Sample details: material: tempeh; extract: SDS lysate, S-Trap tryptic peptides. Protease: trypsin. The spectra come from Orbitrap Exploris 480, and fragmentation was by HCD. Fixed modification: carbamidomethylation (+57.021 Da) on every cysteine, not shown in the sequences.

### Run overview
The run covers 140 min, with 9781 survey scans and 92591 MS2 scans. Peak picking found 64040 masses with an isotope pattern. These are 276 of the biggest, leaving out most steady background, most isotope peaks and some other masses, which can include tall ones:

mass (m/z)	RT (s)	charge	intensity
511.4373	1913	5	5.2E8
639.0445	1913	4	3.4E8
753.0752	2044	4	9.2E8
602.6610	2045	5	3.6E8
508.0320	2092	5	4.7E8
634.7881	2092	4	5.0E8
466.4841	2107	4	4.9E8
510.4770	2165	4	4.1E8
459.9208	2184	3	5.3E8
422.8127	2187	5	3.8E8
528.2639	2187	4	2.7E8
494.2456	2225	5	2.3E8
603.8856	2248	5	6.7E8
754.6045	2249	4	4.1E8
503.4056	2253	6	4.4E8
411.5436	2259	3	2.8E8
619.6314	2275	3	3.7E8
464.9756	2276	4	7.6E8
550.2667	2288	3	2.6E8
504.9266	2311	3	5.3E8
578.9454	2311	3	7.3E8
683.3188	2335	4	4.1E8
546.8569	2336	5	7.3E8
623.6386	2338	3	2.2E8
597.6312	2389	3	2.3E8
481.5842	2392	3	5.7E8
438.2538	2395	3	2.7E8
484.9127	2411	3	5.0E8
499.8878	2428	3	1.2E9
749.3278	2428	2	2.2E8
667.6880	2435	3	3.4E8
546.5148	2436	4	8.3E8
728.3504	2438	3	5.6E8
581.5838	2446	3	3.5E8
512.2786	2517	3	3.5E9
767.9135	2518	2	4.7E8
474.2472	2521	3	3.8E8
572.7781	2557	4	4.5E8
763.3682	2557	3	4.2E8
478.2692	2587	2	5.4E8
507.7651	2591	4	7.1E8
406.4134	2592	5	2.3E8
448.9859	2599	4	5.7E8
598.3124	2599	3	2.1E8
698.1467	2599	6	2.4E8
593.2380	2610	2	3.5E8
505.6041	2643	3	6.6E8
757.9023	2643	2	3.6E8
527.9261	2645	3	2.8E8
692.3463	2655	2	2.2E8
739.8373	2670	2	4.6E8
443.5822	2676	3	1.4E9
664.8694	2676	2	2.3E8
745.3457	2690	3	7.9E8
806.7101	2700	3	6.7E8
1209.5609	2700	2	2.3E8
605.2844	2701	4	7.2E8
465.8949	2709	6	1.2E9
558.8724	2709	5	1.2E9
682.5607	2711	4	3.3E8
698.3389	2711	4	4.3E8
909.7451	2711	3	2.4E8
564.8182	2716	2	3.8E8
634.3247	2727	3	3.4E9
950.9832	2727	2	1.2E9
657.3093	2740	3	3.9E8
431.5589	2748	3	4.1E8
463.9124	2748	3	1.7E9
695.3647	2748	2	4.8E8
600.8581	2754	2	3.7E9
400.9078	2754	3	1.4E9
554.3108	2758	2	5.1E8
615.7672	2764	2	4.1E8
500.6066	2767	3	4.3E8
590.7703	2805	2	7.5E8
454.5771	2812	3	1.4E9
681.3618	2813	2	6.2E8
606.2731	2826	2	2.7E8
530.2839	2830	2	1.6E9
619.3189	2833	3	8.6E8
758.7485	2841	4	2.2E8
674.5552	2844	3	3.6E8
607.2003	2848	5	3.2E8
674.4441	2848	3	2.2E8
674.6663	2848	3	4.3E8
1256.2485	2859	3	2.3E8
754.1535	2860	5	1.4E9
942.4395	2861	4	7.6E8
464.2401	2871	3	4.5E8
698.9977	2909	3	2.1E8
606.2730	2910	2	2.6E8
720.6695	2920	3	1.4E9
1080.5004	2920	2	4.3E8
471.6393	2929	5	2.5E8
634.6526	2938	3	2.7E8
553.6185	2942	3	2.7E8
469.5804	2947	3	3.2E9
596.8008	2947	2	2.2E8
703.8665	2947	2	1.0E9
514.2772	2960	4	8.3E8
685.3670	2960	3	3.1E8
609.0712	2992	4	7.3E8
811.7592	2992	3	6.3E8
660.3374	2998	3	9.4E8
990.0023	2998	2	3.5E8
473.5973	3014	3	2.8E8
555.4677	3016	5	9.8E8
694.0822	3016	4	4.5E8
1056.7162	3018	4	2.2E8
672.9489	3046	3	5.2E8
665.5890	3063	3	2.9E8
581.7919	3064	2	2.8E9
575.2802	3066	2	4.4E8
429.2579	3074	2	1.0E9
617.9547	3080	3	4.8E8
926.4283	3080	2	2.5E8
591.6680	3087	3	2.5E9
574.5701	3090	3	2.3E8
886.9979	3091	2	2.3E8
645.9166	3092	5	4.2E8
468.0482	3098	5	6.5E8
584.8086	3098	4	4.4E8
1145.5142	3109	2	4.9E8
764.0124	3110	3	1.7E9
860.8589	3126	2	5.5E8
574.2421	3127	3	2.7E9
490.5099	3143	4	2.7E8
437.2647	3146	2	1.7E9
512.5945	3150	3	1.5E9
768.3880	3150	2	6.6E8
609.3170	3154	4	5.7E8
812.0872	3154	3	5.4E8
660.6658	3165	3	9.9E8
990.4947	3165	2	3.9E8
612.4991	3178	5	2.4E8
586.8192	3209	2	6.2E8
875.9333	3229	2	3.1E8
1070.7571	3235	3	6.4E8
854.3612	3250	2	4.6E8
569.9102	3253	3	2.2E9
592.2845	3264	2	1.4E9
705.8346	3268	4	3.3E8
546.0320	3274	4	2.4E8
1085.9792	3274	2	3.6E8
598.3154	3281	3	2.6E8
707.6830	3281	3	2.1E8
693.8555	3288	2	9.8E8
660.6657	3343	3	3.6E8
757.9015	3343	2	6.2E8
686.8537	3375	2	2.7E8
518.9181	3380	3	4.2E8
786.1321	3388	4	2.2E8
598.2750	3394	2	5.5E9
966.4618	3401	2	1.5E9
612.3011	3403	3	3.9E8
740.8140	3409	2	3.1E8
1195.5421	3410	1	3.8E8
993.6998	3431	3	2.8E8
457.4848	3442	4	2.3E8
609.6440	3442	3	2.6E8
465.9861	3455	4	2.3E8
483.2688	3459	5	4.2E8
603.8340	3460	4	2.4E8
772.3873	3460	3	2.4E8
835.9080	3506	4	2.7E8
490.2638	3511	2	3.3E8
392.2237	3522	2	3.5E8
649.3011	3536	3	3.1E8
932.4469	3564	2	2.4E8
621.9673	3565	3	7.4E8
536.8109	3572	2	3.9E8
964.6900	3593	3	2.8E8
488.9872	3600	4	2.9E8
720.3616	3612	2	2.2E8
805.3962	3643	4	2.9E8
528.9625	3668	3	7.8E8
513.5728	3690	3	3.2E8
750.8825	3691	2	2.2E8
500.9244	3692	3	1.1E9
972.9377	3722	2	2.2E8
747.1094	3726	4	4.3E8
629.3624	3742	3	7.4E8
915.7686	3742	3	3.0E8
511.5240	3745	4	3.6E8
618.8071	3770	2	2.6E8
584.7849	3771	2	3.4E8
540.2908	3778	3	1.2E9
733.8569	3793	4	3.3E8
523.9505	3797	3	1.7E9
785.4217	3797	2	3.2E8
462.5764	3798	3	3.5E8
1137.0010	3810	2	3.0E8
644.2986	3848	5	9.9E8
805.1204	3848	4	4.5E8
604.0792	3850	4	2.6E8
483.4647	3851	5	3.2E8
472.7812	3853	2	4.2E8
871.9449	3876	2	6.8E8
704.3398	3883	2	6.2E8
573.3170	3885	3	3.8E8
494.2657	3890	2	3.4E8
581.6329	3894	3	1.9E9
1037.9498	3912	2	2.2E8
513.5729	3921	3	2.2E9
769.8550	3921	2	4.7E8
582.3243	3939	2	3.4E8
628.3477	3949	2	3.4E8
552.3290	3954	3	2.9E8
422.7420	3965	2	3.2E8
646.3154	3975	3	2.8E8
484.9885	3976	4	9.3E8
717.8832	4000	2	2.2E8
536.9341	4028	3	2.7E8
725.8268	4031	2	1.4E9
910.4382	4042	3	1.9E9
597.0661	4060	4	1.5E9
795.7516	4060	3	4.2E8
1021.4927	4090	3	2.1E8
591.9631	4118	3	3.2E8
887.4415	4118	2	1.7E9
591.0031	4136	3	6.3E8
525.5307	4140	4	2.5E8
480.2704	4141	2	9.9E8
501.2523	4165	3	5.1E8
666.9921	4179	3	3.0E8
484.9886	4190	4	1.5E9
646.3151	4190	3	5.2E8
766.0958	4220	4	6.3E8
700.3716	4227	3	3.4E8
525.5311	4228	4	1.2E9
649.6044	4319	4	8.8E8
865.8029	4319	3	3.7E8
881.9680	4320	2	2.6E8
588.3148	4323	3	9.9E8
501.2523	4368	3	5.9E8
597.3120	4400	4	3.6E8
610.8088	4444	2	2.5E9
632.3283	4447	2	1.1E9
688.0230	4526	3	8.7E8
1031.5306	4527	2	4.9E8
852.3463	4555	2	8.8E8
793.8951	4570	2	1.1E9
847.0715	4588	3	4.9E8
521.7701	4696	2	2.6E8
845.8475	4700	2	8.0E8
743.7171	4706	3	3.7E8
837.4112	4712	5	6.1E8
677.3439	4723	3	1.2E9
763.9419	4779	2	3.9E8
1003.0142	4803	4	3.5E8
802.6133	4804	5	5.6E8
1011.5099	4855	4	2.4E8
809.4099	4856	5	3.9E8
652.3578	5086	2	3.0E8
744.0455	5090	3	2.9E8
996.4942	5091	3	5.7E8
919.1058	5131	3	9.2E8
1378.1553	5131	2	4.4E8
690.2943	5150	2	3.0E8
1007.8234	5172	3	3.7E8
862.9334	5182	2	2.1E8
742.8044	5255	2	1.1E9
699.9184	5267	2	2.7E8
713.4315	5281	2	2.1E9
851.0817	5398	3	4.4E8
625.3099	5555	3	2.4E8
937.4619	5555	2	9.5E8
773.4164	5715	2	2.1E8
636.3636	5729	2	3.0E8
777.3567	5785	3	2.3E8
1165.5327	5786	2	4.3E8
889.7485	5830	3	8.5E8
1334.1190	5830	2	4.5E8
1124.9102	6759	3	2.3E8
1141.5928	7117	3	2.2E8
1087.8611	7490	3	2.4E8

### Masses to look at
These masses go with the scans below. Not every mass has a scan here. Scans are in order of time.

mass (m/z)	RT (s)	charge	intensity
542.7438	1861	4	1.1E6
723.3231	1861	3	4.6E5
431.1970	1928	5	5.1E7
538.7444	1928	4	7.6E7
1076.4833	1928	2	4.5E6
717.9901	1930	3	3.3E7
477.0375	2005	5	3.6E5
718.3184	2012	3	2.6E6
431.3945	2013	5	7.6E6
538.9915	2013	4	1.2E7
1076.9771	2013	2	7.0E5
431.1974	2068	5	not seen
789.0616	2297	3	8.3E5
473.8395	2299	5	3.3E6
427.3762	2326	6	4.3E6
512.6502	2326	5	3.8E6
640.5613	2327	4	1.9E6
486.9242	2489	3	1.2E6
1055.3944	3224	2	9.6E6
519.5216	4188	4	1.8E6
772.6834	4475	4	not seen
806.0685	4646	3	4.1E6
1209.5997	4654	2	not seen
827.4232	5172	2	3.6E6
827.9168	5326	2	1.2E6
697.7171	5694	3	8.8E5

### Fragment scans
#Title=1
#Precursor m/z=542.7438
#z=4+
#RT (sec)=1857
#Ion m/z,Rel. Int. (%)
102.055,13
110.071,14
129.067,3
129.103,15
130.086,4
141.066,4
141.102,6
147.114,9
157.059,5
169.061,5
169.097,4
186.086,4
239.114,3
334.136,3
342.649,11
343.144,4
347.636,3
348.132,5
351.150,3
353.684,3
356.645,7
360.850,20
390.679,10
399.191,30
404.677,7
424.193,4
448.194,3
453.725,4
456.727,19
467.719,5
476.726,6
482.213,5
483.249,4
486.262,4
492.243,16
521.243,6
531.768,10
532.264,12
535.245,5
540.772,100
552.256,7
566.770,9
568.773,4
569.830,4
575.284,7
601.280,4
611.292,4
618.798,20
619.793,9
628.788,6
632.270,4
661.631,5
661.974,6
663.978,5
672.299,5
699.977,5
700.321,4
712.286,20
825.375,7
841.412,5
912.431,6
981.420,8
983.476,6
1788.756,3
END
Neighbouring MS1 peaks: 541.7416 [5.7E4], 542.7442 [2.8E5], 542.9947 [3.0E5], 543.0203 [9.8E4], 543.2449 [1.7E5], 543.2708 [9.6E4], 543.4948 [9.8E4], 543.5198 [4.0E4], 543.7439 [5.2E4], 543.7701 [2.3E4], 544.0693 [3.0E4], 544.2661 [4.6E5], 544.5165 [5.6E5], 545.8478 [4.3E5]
Interpreted peaks: 147.114 y1 +K, 841.412 y7, 912.431 y8 +A, 456.727 y8 2+, 983.476 y9 +A, 492.243 y9 2+, 628.788 y11 2+ +CP[Oxidation], 672.299 y12 2+ +S, 661.631 y17 3+, 186.086 b2 +AN, 424.193 b4 +TH, 552.256 b5 +Q, 712.286 b6 +C, 356.645 b6 2+, 825.375 b7 +L, 129.103 y1-H2O, 130.086 y1-NH3, 483.249 y9-H2O 2+, 169.061 b2-NH3, 347.636 b6-H2O 2+, 348.132 b6-NH3 2+, 404.677 b7-NH3 2+, 448.194 b8-NH3 2+, 110.071 Imm-H
Proposed peptide: ANTHQCLSCP[Oxidation]AASRPGCHK, probability 60%

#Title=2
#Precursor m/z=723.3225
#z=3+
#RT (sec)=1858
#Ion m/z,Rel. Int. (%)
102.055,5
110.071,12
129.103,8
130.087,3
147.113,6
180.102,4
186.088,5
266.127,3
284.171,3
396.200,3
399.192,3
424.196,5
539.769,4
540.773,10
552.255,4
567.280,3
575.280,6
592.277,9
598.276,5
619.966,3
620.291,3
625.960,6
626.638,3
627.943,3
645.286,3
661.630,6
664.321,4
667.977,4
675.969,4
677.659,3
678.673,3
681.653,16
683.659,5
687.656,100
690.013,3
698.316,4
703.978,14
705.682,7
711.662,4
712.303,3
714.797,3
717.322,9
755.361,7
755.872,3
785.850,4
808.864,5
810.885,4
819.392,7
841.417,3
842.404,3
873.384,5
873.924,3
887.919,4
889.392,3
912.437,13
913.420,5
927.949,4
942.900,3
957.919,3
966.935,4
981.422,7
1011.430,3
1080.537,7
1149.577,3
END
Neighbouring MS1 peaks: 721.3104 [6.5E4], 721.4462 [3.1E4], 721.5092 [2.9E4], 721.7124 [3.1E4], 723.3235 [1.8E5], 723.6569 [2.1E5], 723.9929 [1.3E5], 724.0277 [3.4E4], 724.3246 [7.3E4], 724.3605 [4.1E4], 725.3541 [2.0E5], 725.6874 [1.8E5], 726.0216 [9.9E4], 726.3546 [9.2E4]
Interpreted peaks: nothing assigned
Proposed peptide: no confident match

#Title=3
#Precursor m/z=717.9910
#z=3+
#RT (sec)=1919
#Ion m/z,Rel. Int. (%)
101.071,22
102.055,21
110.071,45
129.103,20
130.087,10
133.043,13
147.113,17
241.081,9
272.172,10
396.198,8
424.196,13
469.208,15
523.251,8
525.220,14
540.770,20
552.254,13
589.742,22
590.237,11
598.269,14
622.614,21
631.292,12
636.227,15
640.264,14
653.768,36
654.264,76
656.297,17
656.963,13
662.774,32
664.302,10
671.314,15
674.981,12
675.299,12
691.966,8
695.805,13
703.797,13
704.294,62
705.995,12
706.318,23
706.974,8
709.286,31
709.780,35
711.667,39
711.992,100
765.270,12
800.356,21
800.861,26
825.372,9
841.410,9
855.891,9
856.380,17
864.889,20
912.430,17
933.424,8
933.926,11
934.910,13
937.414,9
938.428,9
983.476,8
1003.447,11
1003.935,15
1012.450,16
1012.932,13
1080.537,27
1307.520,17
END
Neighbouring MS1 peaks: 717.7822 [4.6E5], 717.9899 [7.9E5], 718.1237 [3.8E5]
Interpreted peaks: 147.113 y1 +K, 598.269 y5, 841.410 y7 +SR, 912.430 y8 +A, 983.476 y9 +A, 1080.537 y10 +P, 540.770 y10 2+, 664.302 y12 2+ +SC, 800.861 y14 2+ +CL, 864.889 y15 2+ +Q, 933.424 y16 2+ +H, 622.614 y16 3+, 656.297 y17 3+ +T, 424.196 b4, 552.254 b5 +Q, 825.372 b7 +CL, 934.910 b17 2+, 1003.447 b18 2+ +H, 129.103 y1-H2O, 130.087 y1-NH3, 855.891 y15-H2O 2+, 856.380 y15-NH3 2+, 396.198 a4, 711.992 prec-H2O 3+, 101.071 Imm-Q, 110.071 Imm-H, 133.043 Imm-C(cam), 933.926 y16 2+ isotope
Proposed peptide: ANTHQCLSCPAASRPGCHK, probability 99%

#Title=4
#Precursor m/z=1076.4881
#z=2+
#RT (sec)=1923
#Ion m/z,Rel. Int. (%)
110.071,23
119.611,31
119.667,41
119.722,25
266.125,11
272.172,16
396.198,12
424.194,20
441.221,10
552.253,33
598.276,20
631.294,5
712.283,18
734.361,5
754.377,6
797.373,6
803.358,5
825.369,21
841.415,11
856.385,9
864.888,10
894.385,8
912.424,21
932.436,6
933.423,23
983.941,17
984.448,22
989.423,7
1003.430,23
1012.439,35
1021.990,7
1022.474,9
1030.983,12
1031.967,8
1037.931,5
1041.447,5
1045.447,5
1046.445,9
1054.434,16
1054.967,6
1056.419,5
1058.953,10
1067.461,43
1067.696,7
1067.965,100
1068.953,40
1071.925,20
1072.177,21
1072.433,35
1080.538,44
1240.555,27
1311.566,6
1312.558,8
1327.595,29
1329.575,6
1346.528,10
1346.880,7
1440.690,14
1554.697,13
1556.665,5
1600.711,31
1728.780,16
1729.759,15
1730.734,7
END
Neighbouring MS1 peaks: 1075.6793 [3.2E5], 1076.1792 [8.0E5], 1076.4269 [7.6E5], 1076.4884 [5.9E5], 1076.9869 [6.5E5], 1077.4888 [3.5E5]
Same neutral mass as scan 3, in a different charge state and at about the same time. Shared peaks include scan 3's b5, b7, b18 2+, y5, y7, y10, y15 2+ and y16 2+.
Interpreted peaks: 598.276 y5, 754.377 y6 +R, 841.415 y7 +S, 1080.538 y10 +PAA, 1240.555 y11 +C, 1327.595 y12 +S, 1440.690 y13 +L, 1600.711 y14 +C, 1728.780 y15 +Q, 864.888 y15 2+, 933.423 y16 2+ +H, 983.941 y17 2+ +T, 424.194 b4, 552.253 b5 +Q, 712.283 b6 +C, 825.369 b7 +L, 1072.433 b9 +SC, 1311.566 b12 +PAA, 1554.697 b14 +SR, 1003.430 b18 2+, 856.385 y15-NH3 2+, 1031.967 y18-H2O 2+, 894.385 b8-H2O, 1054.434 b9-H2O, 396.198 a4, 797.373 a7, 1067.965 prec-NH3 2+, 266.125 HQ internal, 110.071 Imm-H, 984.448 y17 2+ isotope, 1312.558 b12 isotope
Proposed peptide: ANTHQCLSCPAASRPGCHK, probability 99%

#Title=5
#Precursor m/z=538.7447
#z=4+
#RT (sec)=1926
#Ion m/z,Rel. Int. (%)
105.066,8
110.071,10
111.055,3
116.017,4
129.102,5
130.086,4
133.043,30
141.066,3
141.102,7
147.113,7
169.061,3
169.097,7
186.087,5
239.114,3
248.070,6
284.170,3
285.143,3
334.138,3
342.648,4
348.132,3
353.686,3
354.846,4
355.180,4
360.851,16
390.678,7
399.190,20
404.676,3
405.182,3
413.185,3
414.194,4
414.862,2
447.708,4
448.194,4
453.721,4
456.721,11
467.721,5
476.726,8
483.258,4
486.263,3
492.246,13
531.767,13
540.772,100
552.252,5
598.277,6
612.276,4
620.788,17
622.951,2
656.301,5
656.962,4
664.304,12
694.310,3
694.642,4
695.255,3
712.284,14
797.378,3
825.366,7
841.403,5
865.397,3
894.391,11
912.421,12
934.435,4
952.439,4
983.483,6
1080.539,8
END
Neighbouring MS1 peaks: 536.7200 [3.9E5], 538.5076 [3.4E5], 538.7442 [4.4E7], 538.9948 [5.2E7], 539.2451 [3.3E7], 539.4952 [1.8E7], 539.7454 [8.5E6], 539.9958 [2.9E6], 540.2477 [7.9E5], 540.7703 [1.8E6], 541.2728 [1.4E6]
Same neutral mass as scan 3, at another charge and at about the same time. Shared peaks include scan 3's y1, y5, y7, y9, y10, y10 2+, y12 2+ and y17 3+.
Interpreted peaks: 147.113 y1 +K, 284.170 y2 +H, 598.277 y5 +PGC, 841.403 y7 +SR, 983.483 y9 +AA, 492.246 y9 2+, 1080.539 y10 +P, 540.772 y10 2+, 360.851 y10 3+, 620.788 y11 2+ +C, 414.194 y11 3+, 664.304 y12 2+ +S, 656.301 y17 3+, 694.310 y18 3+ +N, 186.087 b2 +AN, 552.252 b5 +THQ, 712.284 b6 +C, 825.366 b7 +L, 413.185 b7 2+, 129.102 y1-H2O, 130.086 y1-NH3, 531.767 y10-H2O 2+, 612.276 y11-NH3 2+, 169.061 b2-NH3, 695.255 b6-NH3, 348.132 b6-NH3 2+, 404.676 b7-NH3 2+, 894.391 b8-H2O, 448.194 b8-NH3 2+, 141.102 PA-CO internal, 169.097 PA internal, 239.114 TH internal, 248.070 SC internal, 110.071 Imm-H, 133.043 Imm-C(cam), 405.182 b7-NH3 2+ isotope, 694.642 y18 3+ isotope
Proposed peptide: ANTHQCLSCPAASRPGCHK, probability 99%

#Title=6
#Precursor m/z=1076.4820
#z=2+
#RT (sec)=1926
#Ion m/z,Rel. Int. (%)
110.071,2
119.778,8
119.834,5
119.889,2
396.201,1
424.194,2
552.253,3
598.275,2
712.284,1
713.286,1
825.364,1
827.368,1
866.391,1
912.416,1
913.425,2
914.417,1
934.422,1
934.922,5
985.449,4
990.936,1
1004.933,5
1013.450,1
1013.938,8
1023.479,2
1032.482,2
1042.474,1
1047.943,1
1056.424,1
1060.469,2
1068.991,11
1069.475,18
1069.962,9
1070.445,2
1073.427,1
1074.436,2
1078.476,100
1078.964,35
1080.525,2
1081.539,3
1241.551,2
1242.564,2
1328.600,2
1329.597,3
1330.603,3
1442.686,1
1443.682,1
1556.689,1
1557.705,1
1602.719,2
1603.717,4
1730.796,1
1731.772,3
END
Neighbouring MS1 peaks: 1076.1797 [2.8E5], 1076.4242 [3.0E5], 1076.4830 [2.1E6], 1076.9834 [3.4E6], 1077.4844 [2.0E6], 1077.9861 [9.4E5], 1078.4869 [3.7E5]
Same neutral mass as scan 5, at another charge and at about the same time. Shared peaks include that scan's b5, b6, b7, y5 and y10.
Interpreted peaks: 598.275 y5, 1080.525 y10, 424.194 b4, 552.253 b5 +Q, 712.284 b6 +C, 825.364 b7 +L, 396.201 a4, 110.071 Imm-H
Proposed peptide: ANTHQCLSCPAASRPGCHK, probability 90%

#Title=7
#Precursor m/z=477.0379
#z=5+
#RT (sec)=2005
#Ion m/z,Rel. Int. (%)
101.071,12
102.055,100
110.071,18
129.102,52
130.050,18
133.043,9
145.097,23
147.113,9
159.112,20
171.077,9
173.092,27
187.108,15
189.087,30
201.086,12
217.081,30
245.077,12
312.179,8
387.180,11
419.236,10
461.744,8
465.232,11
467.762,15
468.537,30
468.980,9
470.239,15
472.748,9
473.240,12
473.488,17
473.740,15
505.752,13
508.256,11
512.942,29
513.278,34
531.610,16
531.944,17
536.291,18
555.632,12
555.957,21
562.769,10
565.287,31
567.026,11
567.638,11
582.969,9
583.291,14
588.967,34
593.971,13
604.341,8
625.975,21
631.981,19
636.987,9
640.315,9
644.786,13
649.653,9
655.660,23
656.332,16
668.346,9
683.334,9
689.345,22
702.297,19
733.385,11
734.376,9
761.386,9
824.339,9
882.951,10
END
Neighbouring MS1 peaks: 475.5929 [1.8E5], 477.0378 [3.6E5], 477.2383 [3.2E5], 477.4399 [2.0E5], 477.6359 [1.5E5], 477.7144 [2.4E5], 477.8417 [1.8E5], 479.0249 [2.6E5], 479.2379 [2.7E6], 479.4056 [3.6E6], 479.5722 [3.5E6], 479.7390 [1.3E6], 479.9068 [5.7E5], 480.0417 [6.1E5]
Interpreted peaks: 147.113 y1 +K, 604.341 y5, 733.385 y6 +E, 640.315 y11 2+, 761.386 y13 2+ +NK, 531.610 y14 3+ +A, 565.287 y15 3+ +T, 882.951 y16 2+ +A, 588.967 y16 3+, 631.981 y17 3+ +E, 655.660 y18 3+ +A, 689.345 y19 3+ +T, 187.108 b2 +VS, 129.102 y1-H2O, 159.112 a2, 102.055 Imm-E, 531.944 y14 3+ isotope
Proposed peptide: VSETAEATANKAAEM[Oxidation]KEATREK, probability 99%

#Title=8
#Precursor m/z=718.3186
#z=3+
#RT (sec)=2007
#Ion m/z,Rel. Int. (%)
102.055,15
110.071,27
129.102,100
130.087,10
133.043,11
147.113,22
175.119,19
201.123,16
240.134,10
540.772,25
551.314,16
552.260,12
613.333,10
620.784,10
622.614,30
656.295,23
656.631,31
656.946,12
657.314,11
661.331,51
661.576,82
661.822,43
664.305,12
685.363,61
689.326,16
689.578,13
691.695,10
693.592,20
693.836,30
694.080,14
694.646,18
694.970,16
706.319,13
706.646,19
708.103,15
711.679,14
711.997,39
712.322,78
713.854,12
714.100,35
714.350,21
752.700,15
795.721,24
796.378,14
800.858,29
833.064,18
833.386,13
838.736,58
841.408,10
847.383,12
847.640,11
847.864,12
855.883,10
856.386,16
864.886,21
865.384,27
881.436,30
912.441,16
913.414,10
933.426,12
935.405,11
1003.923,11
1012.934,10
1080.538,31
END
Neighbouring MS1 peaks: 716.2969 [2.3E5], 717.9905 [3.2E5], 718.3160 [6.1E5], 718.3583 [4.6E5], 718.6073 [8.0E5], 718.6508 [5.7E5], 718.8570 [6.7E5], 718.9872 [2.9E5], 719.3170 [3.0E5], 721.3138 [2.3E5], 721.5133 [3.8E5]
Compared with scan 4, the neutral mass is about 0.97 Da heavier. The peaks in common include scan 4's y7, y10, y15 2+ and y16 2+. Moved by the same mass, divided by the ion's charge: that scan's b18 2+ to 1003.923.
Interpreted peaks: 147.113 y1 +K, 841.408 y7, 912.441 y8 +A, 1080.538 y10 +PA, 540.772 y10 2+, 620.784 y11 2+ +C, 664.305 y12 2+ +S, 800.858 y14 2+ +CL, 864.886 y15 2+ +Q, 933.426 y16 2+ +H, 622.614 y16 3+, 656.295 y17 3+ +T, 935.405 b17 2+, 1003.923 b18 2+ +H, 129.102 y1-H2O, 130.087 y1-NH3, 855.883 y15-H2O 2+, 856.386 y15-NH3 2+, 712.322 prec-H2O 3+, 240.134 PAA internal, 110.071 Imm-H, 133.043 Imm-C(cam), 656.631 y17 3+ isotope, 865.384 y15 2+ isotope
Proposed peptide: AN[Deamidated]THQCLSCPAASRPGCHK, probability 90%; ANTHQ[Deamidated]CLSCPAASRPGCHK, probability 5%

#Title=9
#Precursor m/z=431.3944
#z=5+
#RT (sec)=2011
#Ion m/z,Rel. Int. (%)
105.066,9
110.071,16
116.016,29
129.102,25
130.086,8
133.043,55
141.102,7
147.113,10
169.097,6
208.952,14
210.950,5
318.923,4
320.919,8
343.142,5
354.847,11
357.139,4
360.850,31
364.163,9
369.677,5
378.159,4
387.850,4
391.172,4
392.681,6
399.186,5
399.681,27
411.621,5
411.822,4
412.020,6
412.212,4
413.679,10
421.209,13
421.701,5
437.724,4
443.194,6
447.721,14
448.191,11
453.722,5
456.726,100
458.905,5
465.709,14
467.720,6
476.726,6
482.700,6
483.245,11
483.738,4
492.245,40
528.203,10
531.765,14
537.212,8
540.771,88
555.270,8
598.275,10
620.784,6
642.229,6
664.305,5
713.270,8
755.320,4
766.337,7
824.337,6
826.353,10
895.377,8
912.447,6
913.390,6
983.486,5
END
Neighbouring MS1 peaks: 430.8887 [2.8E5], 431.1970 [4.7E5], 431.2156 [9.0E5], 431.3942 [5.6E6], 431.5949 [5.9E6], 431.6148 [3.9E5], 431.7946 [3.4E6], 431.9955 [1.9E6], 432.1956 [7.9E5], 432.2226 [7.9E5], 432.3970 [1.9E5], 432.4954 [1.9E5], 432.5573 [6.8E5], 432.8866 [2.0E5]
The same neutral mass as scan 8, at another charge and at about the same time. Recurring here: scan 8's y1, y8, y10 2+, y11 2+ and y12 2+.
Interpreted peaks: 147.113 y1 +K, 598.275 y5, 421.209 y7 2+ +SR, 912.447 y8 +A, 456.726 y8 2+, 983.486 y9 +A, 492.245 y9 2+, 540.771 y10 2+ +P, 360.850 y10 3+, 620.784 y11 2+ +C, 664.305 y12 2+ +S, 713.270 b6, 357.139 b6 2+, 826.353 b7 +L, 413.679 b7 2+, 913.390 b8 +S, 537.212 b9 2+ +C, 129.102 y1-H2O, 130.086 y1-NH3, 447.721 y8-H2O 2+, 483.245 y9-H2O 2+, 483.738 y9-NH3 2+, 531.765 y10-H2O 2+, 895.377 b8-H2O, 448.191 b8-H2O 2+, 528.203 b9-H2O 2+, 141.102 PA-CO internal, 169.097 PA internal, 110.071 Imm-H, 133.043 Imm-C(cam)
Proposed peptide: AN[Deamidated]THQCLSCPAASRPGCHK, probability 80%; ANTHQ[Deamidated]CLSCPAASRPGCHK, probability 15%

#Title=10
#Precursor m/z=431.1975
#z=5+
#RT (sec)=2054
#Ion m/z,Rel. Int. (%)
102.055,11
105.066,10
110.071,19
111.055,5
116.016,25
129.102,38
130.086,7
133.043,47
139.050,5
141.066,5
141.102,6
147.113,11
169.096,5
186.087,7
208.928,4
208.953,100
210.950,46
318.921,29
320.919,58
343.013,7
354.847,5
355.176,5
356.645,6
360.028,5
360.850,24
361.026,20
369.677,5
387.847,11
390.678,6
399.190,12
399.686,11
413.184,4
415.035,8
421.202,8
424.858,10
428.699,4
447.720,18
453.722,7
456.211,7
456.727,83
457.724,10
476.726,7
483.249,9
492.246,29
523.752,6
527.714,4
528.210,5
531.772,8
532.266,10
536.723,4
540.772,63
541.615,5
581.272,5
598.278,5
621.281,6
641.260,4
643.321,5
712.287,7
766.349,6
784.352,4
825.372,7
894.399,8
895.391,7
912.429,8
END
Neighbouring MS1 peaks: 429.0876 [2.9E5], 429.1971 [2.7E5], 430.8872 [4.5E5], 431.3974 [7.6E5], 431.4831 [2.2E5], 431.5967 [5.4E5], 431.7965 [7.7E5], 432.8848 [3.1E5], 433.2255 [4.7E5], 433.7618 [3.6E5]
The same neutral mass as scan 3, at another charge, but 2 min later. Shared peaks include that scan's b7, y1, y5, y8 and y10 2+.
Interpreted peaks: 147.113 y1 +K, 598.278 y5, 421.202 y7 2+ +SR, 912.429 y8 +A, 456.727 y8 2+, 492.246 y9 2+ +A, 540.772 y10 2+ +P, 360.850 y10 3+, 186.087 b2 +AN, 712.287 b6, 356.645 b6 2+, 825.372 b7 +L, 413.184 b7 2+, 536.723 b9 2+ +SC, 129.102 y1-H2O, 130.086 y1-NH3, 447.720 y8-H2O 2+, 483.249 y9-H2O 2+, 531.772 y10-H2O 2+, 532.266 y10-NH3 2+, 894.399 b8-H2O, 527.714 b9-H2O 2+, 528.210 b9-NH3 2+, 110.071 Imm-H, 133.043 Imm-C(cam)
Proposed peptide: ANTHQCLSCPAASRPGCHK, probability 99%

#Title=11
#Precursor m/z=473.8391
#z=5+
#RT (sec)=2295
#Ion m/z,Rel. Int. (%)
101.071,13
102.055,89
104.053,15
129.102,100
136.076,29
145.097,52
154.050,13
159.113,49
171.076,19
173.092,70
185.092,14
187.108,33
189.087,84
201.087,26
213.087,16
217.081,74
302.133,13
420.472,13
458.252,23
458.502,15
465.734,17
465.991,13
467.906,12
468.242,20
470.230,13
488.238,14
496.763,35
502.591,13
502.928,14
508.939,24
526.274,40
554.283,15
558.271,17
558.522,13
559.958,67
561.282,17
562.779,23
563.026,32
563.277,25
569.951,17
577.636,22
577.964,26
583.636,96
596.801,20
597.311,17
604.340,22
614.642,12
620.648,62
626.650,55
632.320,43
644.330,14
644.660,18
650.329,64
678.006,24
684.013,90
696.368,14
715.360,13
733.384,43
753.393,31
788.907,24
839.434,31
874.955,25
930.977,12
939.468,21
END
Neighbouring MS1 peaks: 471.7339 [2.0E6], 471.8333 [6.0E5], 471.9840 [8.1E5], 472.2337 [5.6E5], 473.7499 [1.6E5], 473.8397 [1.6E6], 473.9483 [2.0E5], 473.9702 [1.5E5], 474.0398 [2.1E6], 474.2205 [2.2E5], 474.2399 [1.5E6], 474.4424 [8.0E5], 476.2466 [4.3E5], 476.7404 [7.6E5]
Against scan 7, the neutral mass is about 15.99 Da lighter. Recurring here: that scan's b2, y5 and y6. Shifted by that mass, divided by the ion's charge: that scan's y11 2+ to 632.320, y13 2+ to 753.393, y14 3+ to 526.274, y15 3+ to 559.958, y16 2+ to 874.955.
Interpreted peaks: 604.340 y5, 733.384 y6 +E, 496.763 y8 2+ +MK, 561.282 y9 2+ +E, 596.801 y10 2+ +A, 632.320 y11 2+ +A, 696.368 y12 2+ +K, 753.393 y13 2+ +N, 502.591 y13 3+, 788.907 y14 2+ +A, 526.274 y14 3+, 839.434 y15 2+ +T, 559.958 y15 3+, 874.955 y16 2+ +A, 583.636 y16 3+, 939.468 y17 2+ +E, 626.650 y17 3+, 650.329 y18 3+ +A, 684.013 y19 3+ +T, 187.108 b2 +VS, 488.238 b5 +ETA, 129.102 y1-H2O, 159.113 a2, 145.097 TA-CO internal, 173.092 TA internal, 189.087 SE-CO internal, 201.087 AE internal, 217.081 SE internal, 302.133 ETA internal, 102.055 Imm-E, 104.053 Imm-M, 502.928 y13 3+ isotope
Proposed peptide: VSETAEATANKAAEMKEATREK, probability 99%

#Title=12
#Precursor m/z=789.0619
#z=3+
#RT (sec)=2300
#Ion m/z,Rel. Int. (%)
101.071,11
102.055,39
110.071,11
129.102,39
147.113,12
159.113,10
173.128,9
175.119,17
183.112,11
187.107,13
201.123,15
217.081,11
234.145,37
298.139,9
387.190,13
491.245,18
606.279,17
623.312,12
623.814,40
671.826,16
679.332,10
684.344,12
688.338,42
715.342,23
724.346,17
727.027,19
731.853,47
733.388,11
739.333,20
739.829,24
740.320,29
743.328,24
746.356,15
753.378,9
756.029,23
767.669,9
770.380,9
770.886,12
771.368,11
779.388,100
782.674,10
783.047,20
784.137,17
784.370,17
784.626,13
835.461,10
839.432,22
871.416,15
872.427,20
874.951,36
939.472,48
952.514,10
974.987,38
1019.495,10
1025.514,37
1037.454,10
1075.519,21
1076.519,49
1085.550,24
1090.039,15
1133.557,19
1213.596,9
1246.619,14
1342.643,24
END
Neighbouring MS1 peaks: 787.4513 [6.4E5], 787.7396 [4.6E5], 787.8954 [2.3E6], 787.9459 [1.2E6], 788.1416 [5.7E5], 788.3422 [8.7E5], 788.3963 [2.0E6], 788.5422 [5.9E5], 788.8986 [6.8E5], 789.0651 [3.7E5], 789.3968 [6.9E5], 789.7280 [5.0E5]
The same neutral mass as scan 11, in a different charge state and at about the same time. Recurring here: that scan's b2, y6, y15 2+, y16 2+ and y17 2+.
Interpreted peaks: 147.113 y1 +K, 733.388 y6, 839.432 y15 2+, 874.951 y16 2+ +A, 939.472 y17 2+ +E, 974.987 y18 2+ +A, 1025.514 y19 2+ +T, 1090.039 y20 2+ +E, 727.027 y20 3+, 1133.557 y21 2+ +S, 187.107 b2 +VS, 129.102 y1-H2O, 1246.619 y11-NH3, 623.312 y11-H2O 2+, 623.814 y11-NH3 2+, 298.139 b3-H2O, 159.113 a2, 102.055 Imm-E
Proposed peptide: VSETAEATANKAAEMKEATREK, probability 90%
Probably mixed in: LSEGLGFKHDQESK/2 at m/z 787.90, with 201.123 b2, 234.145 y2, 387.190 b4, 491.245 y4, 743.328 y6, 1075.519 y9

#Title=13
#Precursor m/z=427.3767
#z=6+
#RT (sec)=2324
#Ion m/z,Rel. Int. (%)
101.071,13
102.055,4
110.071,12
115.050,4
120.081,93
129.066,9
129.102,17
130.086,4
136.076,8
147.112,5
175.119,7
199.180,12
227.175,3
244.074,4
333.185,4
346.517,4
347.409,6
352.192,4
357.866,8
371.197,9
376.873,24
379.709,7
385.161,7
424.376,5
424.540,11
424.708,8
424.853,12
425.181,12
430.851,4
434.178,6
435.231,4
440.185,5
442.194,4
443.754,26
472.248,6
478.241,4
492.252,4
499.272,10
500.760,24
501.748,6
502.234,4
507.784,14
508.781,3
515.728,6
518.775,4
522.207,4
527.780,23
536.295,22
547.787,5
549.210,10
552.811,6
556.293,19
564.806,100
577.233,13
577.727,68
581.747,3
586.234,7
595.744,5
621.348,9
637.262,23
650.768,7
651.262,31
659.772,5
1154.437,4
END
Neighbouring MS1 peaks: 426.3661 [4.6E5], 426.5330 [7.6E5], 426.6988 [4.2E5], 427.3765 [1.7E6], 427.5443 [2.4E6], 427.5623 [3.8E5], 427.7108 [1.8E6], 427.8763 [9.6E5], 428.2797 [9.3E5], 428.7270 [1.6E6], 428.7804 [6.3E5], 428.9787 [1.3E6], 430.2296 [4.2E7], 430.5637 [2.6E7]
Interpreted peaks: 147.112 y1 +K, 443.754 y7 2+, 507.784 y8 2+ +Q, 536.295 y9 2+ +G, 357.866 y9 3+, 564.806 y10 2+ +G, 376.873 y10 3+, 621.348 y11 2+ +I, 586.234 b10 2+, 659.772 b11 2+ +F, 440.185 b11 3+, 129.102 y1-H2O, 130.086 y1-NH3, 499.272 y8-NH3 2+, 527.780 y9-NH3 2+, 556.293 y10-NH3 2+, 549.210 b9-NH3 2+, 1154.437 b10-NH3, 577.233 b10-H2O 2+, 577.727 b10-NH3 2+, 650.768 b11-H2O 2+, 651.262 b11-NH3 2+, 101.071 a1, 424.376 prec-H2O 6+, 424.540 prec-NH3 6+, 115.050 GG internal, 110.071 Imm-H, 120.081 Imm-F, 424.708 prec-NH3 6+ isotope
Proposed peptide: QCAHVCRSDGFIGGQCRGPLRK, probability 90%

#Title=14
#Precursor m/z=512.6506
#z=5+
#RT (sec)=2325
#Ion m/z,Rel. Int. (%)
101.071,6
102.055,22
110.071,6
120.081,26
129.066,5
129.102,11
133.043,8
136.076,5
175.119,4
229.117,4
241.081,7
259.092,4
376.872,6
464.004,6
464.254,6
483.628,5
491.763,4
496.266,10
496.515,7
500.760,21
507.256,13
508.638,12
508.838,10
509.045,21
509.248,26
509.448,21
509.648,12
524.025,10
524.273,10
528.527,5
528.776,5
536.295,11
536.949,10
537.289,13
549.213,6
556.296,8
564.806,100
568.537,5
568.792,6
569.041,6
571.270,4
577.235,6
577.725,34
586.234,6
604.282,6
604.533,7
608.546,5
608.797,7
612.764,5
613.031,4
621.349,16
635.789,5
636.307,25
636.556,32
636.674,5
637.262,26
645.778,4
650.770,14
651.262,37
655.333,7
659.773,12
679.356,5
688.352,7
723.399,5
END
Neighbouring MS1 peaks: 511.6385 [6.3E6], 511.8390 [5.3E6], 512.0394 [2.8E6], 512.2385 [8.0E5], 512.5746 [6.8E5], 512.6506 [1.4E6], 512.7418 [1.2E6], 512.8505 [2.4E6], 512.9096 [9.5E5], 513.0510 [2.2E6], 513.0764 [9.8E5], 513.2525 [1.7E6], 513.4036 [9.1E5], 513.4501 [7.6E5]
The same neutral mass as scan 13, in a different charge state and at about the same time. The peaks in common include scan 13's b10 2+, b11 2+, y9 2+, y10 2+, y10 3+ and y11 2+.
Interpreted peaks: 536.295 y9 2+, 564.806 y10 2+ +G, 376.872 y10 3+, 621.349 y11 2+ +I, 723.399 y13 2+ +GF, 655.333 y17 3+, 688.352 y18 3+ +V, 586.234 b10 2+, 659.773 b11 2+ +F, 129.102 y1-H2O, 556.296 y10-NH3 2+, 549.213 b9-NH3 2+, 577.235 b10-H2O 2+, 577.725 b10-NH3 2+, 650.770 b11-H2O 2+, 651.262 b11-NH3 2+, 101.071 a1, 509.045 prec-H2O 5+, 509.248 prec-NH3 5+, 110.071 Imm-H, 120.081 Imm-F, 133.043 Imm-C(cam), 509.448 prec-NH3 5+ isotope, 509.648 prec-NH3 5+ 2nd isotope
Proposed peptide: QCAHVCRSDGFIGGQCRGPLRK, probability 90%

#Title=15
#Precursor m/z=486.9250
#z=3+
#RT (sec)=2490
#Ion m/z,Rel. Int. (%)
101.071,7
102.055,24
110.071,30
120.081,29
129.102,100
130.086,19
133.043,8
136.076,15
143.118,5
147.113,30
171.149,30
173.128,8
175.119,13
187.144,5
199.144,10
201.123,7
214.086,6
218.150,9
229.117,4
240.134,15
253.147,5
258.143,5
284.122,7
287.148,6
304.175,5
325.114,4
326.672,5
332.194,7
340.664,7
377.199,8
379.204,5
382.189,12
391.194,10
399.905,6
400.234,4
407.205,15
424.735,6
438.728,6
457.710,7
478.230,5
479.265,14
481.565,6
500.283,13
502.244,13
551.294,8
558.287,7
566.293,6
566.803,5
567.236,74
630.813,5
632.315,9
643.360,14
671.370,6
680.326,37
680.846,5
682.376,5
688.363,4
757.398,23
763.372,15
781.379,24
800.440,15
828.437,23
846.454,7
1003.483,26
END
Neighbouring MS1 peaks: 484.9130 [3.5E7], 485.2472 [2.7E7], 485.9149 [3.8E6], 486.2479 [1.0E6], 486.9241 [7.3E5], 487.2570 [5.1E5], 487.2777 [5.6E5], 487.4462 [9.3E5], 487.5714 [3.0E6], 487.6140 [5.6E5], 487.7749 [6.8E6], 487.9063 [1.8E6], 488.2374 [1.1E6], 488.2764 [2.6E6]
Interpreted peaks: 147.113 y1 +K, 218.150 y2 +A, 500.283 y5 +PNA, 1003.483 y10, 502.244 y10 2+, 566.293 y11 2+ +K, 630.813 y12 2+ +E, 199.144 b2 +VV, 129.102 y1-H2O, 130.086 y1-NH3, 201.123 y2-NH3, 171.149 a2, 102.055 Imm-E, 120.081 Imm-F
Proposed peptide: VVEKPGDSFPNAAK, probability 90%

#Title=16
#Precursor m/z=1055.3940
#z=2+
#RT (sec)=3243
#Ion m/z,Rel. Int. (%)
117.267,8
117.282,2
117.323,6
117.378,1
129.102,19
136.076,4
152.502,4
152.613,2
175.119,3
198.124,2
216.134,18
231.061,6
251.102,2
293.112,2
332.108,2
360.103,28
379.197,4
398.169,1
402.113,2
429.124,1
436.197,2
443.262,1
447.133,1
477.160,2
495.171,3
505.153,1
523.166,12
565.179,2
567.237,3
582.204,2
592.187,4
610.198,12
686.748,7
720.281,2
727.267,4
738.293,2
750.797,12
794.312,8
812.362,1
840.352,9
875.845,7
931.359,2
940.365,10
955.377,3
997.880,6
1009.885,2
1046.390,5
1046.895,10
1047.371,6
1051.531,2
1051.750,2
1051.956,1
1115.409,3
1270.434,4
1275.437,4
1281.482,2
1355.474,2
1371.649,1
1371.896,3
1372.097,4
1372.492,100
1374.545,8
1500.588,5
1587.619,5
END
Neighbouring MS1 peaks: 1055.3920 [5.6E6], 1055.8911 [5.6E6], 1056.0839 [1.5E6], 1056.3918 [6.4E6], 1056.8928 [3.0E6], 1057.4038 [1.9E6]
Interpreted peaks: nothing assigned
Proposed peptide: unidentified

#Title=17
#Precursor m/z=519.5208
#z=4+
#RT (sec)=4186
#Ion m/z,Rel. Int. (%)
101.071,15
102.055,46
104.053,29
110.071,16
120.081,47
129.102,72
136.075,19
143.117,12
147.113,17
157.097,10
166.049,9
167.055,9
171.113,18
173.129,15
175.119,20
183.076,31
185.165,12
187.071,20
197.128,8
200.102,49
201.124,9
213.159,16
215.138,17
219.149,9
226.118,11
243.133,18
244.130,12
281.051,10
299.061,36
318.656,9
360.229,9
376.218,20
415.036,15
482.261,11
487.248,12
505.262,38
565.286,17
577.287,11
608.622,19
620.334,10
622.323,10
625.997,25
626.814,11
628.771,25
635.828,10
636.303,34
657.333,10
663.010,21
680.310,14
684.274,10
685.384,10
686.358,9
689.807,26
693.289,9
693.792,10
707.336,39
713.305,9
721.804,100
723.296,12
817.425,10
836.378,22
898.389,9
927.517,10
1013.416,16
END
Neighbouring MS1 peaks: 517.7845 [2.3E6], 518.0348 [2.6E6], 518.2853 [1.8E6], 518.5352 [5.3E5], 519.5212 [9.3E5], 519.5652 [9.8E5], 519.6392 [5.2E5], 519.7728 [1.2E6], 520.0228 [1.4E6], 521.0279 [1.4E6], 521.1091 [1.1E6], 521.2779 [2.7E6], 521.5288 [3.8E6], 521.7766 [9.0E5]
Interpreted peaks: 147.113 y1 +K, 376.218 y3 +TQ, 505.262 y4 +E, 636.303 y5 +M, 318.656 y5 2+, 707.336 y6 +A, 836.378 y7 +E, 817.425 y14 2+, 625.997 y16 3+ +LE, 200.102 b2 +AQ, 129.102 y1-H2O, 487.248 y4-H2O, 244.130 y4-H2O 2+, 183.076 b2-NH3, 101.071 Imm-Q, 102.055 Imm-E, 104.053 Imm-M
Proposed peptide: AQLEELKKDALEAMETQK, probability 90%

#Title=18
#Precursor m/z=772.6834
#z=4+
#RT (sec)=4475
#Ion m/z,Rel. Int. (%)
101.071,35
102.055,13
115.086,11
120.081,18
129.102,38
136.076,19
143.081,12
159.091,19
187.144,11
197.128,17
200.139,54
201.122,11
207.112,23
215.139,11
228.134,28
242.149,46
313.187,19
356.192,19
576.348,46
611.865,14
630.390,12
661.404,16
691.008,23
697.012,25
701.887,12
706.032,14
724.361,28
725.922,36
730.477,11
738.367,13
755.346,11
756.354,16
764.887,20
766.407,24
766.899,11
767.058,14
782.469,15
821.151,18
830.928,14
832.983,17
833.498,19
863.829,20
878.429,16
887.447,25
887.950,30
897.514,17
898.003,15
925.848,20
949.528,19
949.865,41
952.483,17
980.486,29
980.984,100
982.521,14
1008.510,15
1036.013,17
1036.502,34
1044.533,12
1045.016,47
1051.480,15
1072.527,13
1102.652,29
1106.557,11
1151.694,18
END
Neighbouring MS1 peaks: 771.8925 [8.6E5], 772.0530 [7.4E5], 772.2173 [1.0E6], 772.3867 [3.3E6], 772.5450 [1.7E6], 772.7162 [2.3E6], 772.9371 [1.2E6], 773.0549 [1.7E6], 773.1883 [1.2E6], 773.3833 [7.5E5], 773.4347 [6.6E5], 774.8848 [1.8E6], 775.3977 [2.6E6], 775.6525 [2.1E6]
Interpreted peaks: 1151.694 y10, 576.348 y10 2+, 611.865 y11 2+ +A, 661.404 y12 2+ +V, 725.922 y13 2+ +E, 782.469 y14 2+ +I, 832.983 y15 2+ +T, 897.514 y16 2+ +E, 1102.652 y20 2+, 863.829 y24 3+, 925.848 y25 3+ +W, 949.528 y26 3+ +A, 143.081 b2 +AA, 242.149 b3 +V, 313.187 b4 +A, 756.354 b8, 129.102 y1-H2O, 200.139 y3-NH3 2+, 738.367 b8-H2O, 115.086 a2, 101.071 Imm-Q, 102.055 Imm-E, 159.091 Imm-W, 949.865 y26 3+ isotope
Proposed peptide: AAVAWEAGKPLSIETIEVAPPQKGEVRLK, probability 90%

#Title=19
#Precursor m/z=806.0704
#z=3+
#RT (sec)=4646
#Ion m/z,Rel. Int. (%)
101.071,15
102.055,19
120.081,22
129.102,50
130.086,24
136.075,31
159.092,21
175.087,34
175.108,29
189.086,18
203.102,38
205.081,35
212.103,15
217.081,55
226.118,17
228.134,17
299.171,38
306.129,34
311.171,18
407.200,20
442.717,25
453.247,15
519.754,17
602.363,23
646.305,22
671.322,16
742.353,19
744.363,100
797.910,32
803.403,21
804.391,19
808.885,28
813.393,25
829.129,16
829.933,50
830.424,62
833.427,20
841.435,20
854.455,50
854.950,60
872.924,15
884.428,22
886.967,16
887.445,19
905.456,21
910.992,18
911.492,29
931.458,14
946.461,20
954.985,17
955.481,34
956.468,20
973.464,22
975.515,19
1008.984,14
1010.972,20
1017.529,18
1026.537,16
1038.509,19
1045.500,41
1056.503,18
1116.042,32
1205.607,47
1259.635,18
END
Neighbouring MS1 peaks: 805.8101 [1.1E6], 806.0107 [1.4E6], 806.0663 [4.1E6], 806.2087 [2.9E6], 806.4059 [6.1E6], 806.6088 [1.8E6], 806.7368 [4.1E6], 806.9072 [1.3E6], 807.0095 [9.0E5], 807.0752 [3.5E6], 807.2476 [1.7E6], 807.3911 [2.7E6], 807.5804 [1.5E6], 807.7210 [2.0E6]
Interpreted peaks: 205.081 y2 +DA, 306.129 y3 +T, 803.403 y7, 931.458 y8 +Q, 1045.500 y9 +N, 1259.635 y11 +TL, 203.102 b2 +TT, 872.924 y17-NH3 2+, 175.108 a2, 101.071 Imm-Q
Proposed peptide: TTPGGVAASMAAAATLNQNRQVTDA, probability 90%

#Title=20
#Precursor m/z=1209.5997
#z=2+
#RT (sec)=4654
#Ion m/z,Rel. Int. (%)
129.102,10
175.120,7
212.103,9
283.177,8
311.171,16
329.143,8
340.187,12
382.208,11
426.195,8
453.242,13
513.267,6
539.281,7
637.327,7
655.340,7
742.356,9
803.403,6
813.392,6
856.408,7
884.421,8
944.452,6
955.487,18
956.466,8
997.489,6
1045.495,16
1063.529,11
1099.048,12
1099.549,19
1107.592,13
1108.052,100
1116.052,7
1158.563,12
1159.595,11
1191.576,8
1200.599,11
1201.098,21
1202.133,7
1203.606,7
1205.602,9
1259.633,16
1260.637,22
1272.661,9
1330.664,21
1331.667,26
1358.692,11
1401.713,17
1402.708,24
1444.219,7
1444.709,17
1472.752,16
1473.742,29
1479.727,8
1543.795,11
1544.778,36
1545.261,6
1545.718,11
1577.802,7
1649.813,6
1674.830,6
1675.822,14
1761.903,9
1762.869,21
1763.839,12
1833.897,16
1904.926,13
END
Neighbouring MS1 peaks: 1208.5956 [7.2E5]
Interpreted peaks: 803.403 y7, 1159.595 y10 +LN[Deamidated]Q, 1260.637 y11 +T, 1331.667 y12 +A, 1402.708 y13 +A, 1473.742 y14 +A, 1544.778 y15 +A, 1675.822 y16 +M, 1762.869 y17 +S, 1833.897 y18 +A, 1904.926 y19 +A, 1108.052 y23 2+, 1158.563 y24 2+ +T, 513.267 b6, 655.340 b8 +AA, 944.452 b11 +SMA, 1099.048 y23-H2O 2+, 1099.549 y23-NH3 2+, 637.327 b8-H2O, 997.489 b12-H2O, 1200.599 prec-NH3 2+, 212.103 PGG internal, 311.171 PGGV internal, 1201.098 prec-NH3 2+ isotope
Proposed peptide: TTPGGVAASMAAAATLN[Deamidated]QNRQVTDA as its M+1 isotope, probability 35%; TTPGGVAASMAAAATLNQNRQVTDA as its M+2 isotope, probability 35%; TTPGGVAASMAAAATLNQ[Deamidated]NRQVTDA as its M+1 isotope, probability 20%

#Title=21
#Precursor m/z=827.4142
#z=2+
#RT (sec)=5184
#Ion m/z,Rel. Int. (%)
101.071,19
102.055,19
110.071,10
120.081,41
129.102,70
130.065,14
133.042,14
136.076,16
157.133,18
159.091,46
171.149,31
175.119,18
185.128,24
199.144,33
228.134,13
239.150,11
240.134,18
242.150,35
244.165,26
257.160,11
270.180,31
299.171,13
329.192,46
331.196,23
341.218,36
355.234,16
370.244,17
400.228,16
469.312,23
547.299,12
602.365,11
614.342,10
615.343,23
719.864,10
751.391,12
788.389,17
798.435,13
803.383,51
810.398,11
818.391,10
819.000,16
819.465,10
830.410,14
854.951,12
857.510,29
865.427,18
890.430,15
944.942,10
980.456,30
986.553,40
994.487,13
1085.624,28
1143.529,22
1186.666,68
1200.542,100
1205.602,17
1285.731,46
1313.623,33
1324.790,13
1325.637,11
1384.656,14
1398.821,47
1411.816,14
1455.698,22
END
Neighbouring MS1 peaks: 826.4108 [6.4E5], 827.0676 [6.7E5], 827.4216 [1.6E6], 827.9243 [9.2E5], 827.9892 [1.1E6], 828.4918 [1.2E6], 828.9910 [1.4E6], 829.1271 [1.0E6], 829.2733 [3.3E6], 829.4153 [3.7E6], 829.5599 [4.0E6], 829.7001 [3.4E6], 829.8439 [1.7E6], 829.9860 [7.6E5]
Interpreted peaks: 175.119 y1 +R, 329.192 y3 +PG, 400.228 y4 +A, 547.299 y5 +F, 751.391 y7 +GF, 865.427 y8 +N, 980.456 y9 +D, 1143.529 y10 +Y, 1200.542 y11 +G, 1313.623 y12 +L, 1384.656 y13 +A, 1455.698 y14 +A, 199.144 b2 +VV, 270.180 b3 +A, 341.218 b4 +A, 1325.637 b13, 171.149 a2, 242.150 VAA internal, 355.234 VAAL internal, 120.081 Imm-F, 136.076 Imm-Y
Proposed peptide: VVAALGYDNGFFAPGR, probability 90%
Probably mixed in: KQIVTVEGGLSVISPK/2 at m/z 827.99, with 244.165 y2, 257.160 b2, 331.196 y3, 370.244 b3, 469.312 b4, 857.510 y9, 986.553 y10, 1085.624 y11, 1186.666 y12, 1285.731 y13, 1398.821 y14, 1411.816 b14

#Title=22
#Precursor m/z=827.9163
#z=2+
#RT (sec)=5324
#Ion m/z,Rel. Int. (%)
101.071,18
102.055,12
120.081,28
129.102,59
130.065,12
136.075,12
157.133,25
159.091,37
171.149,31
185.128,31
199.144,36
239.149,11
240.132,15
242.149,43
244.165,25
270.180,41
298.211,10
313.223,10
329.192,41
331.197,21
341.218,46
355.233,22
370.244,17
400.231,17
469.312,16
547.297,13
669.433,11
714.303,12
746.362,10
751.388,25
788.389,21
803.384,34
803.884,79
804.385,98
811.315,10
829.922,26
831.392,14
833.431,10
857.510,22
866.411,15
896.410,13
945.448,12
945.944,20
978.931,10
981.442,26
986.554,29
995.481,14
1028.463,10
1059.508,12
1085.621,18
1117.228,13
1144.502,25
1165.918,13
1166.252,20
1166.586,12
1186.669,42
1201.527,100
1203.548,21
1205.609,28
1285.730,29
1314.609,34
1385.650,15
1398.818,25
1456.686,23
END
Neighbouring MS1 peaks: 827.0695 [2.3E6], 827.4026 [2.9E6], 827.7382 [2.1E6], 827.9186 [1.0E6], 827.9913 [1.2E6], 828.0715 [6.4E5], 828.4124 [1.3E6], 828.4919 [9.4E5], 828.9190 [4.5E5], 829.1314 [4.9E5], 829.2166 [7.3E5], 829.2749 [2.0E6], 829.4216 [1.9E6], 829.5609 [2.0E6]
Compared with scan 21, this peptide measures about 1.00 Da heavier. Recurring here: scan 21's b2, b3, b4, y3, y4, y5 and y7. Shifted by that mass: scan 21's y8 to 866.411, y9 to 981.442, y11 to 1201.527, y12 to 1314.609, y13 to 1385.650.
Interpreted peaks: 329.192 y3 +PGR, 400.231 y4 +A, 547.297 y5 +F, 751.388 y7 +GF, 866.411 y8 +N[Deamidated], 981.442 y9 +D, 1144.502 y10 +Y, 1201.527 y11 +G, 1314.609 y12 +L, 1385.650 y13 +A, 1456.686 y14 +A, 199.144 b2 +VV, 270.180 b3 +A, 341.218 b4 +A, 171.149 a2, 313.223 a4, 242.149 VAA internal, 355.233 VAAL internal, 120.081 Imm-F, 136.075 Imm-Y
Proposed peptide: VVAALGYDN[Deamidated]GFFAPGR, probability 99%

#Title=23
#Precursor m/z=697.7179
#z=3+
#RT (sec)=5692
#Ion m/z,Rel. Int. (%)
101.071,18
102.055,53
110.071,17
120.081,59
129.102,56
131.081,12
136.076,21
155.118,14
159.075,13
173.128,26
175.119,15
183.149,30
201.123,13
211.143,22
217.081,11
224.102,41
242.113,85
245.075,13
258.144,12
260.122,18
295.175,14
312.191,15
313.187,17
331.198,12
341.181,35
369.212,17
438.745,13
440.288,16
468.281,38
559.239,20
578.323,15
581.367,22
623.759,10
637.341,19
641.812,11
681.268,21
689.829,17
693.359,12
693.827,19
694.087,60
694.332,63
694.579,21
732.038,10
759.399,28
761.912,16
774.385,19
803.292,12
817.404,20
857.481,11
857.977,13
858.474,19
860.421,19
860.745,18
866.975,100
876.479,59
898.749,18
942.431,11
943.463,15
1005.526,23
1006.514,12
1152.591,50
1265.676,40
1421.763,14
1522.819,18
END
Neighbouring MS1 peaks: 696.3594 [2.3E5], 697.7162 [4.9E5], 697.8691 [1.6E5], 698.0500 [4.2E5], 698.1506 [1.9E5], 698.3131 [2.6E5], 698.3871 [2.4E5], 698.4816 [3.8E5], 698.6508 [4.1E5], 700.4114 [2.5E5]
Interpreted peaks: 876.479 y7, 438.745 y7 2+, 1005.526 y8 +E, 1152.591 y9 +F, 1265.676 y10 +I, 1421.763 y12 +GV, 1522.819 y13 +T, 761.912 y13 2+, 866.975 y15 2+ +PL, 159.075 b2 +AS, 260.122 b3 +T, 129.102 y1-H2O, 858.474 y7-H2O, 857.977 y15-H2O 2+, 242.113 b3-H2O, 341.181 b4-H2O, 131.081 a2, 258.144 TGV internal, 312.191 PLT internal, 369.212 PLTG internal, 468.281 PLTGV internal, 581.367 PLTGVI internal, 102.055 Imm-E, 120.081 Imm-F
Proposed peptide: ASTVPLTGVIFEPFEEVKK, probability 99%

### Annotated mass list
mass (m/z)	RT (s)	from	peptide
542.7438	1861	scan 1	ANTHQCLSCP[Oxidation]AASRPGCHK (uncertain)
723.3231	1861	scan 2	no label
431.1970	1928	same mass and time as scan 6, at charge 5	ANTHQCLSCPAASRPGCHK
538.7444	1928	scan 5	ANTHQCLSCPAASRPGCHK
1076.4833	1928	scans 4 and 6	ANTHQCLSCPAASRPGCHK
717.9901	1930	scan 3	ANTHQCLSCPAASRPGCHK
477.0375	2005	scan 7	VSETAEATANKAAEM[Oxidation]KEATREK
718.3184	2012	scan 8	AN[Deamidated]THQCLSCPAASRPGCHK (site uncertain)
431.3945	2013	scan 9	AN[Deamidated]THQCLSCPAASRPGCHK (site uncertain)
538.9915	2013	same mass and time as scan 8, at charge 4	AN[Deamidated]THQCLSCPAASRPGCHK (site uncertain)
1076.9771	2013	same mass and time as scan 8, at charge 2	AN[Deamidated]THQCLSCPAASRPGCHK (site uncertain)
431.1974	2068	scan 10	ANTHQCLSCPAASRPGCHK
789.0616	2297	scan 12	VSETAEATANKAAEMKEATREK
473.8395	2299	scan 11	VSETAEATANKAAEMKEATREK
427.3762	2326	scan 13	QCAHVCRSDGFIGGQCRGPLRK
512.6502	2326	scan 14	QCAHVCRSDGFIGGQCRGPLRK
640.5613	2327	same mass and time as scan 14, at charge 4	QCAHVCRSDGFIGGQCRGPLRK
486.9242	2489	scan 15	VVEKPGDSFPNAAK
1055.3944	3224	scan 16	no label
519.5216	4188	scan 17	AQLEELKKDALEAMETQK
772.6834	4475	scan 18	AAVAWEAGKPLSIETIEVAPPQKGEVRLK
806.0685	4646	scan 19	TTPGGVAASMAAAATLNQNRQVTDA
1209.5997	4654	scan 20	TTPGGVAASMAAAATLN[Deamidated]QNRQVTDA as its M+1 isotope (uncertain)
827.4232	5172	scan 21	VVAALGYDNGFFAPGR
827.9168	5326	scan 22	VVAALGYDN[Deamidated]GFFAPGR
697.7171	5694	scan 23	ASTVPLTGVIFEPFEEVKK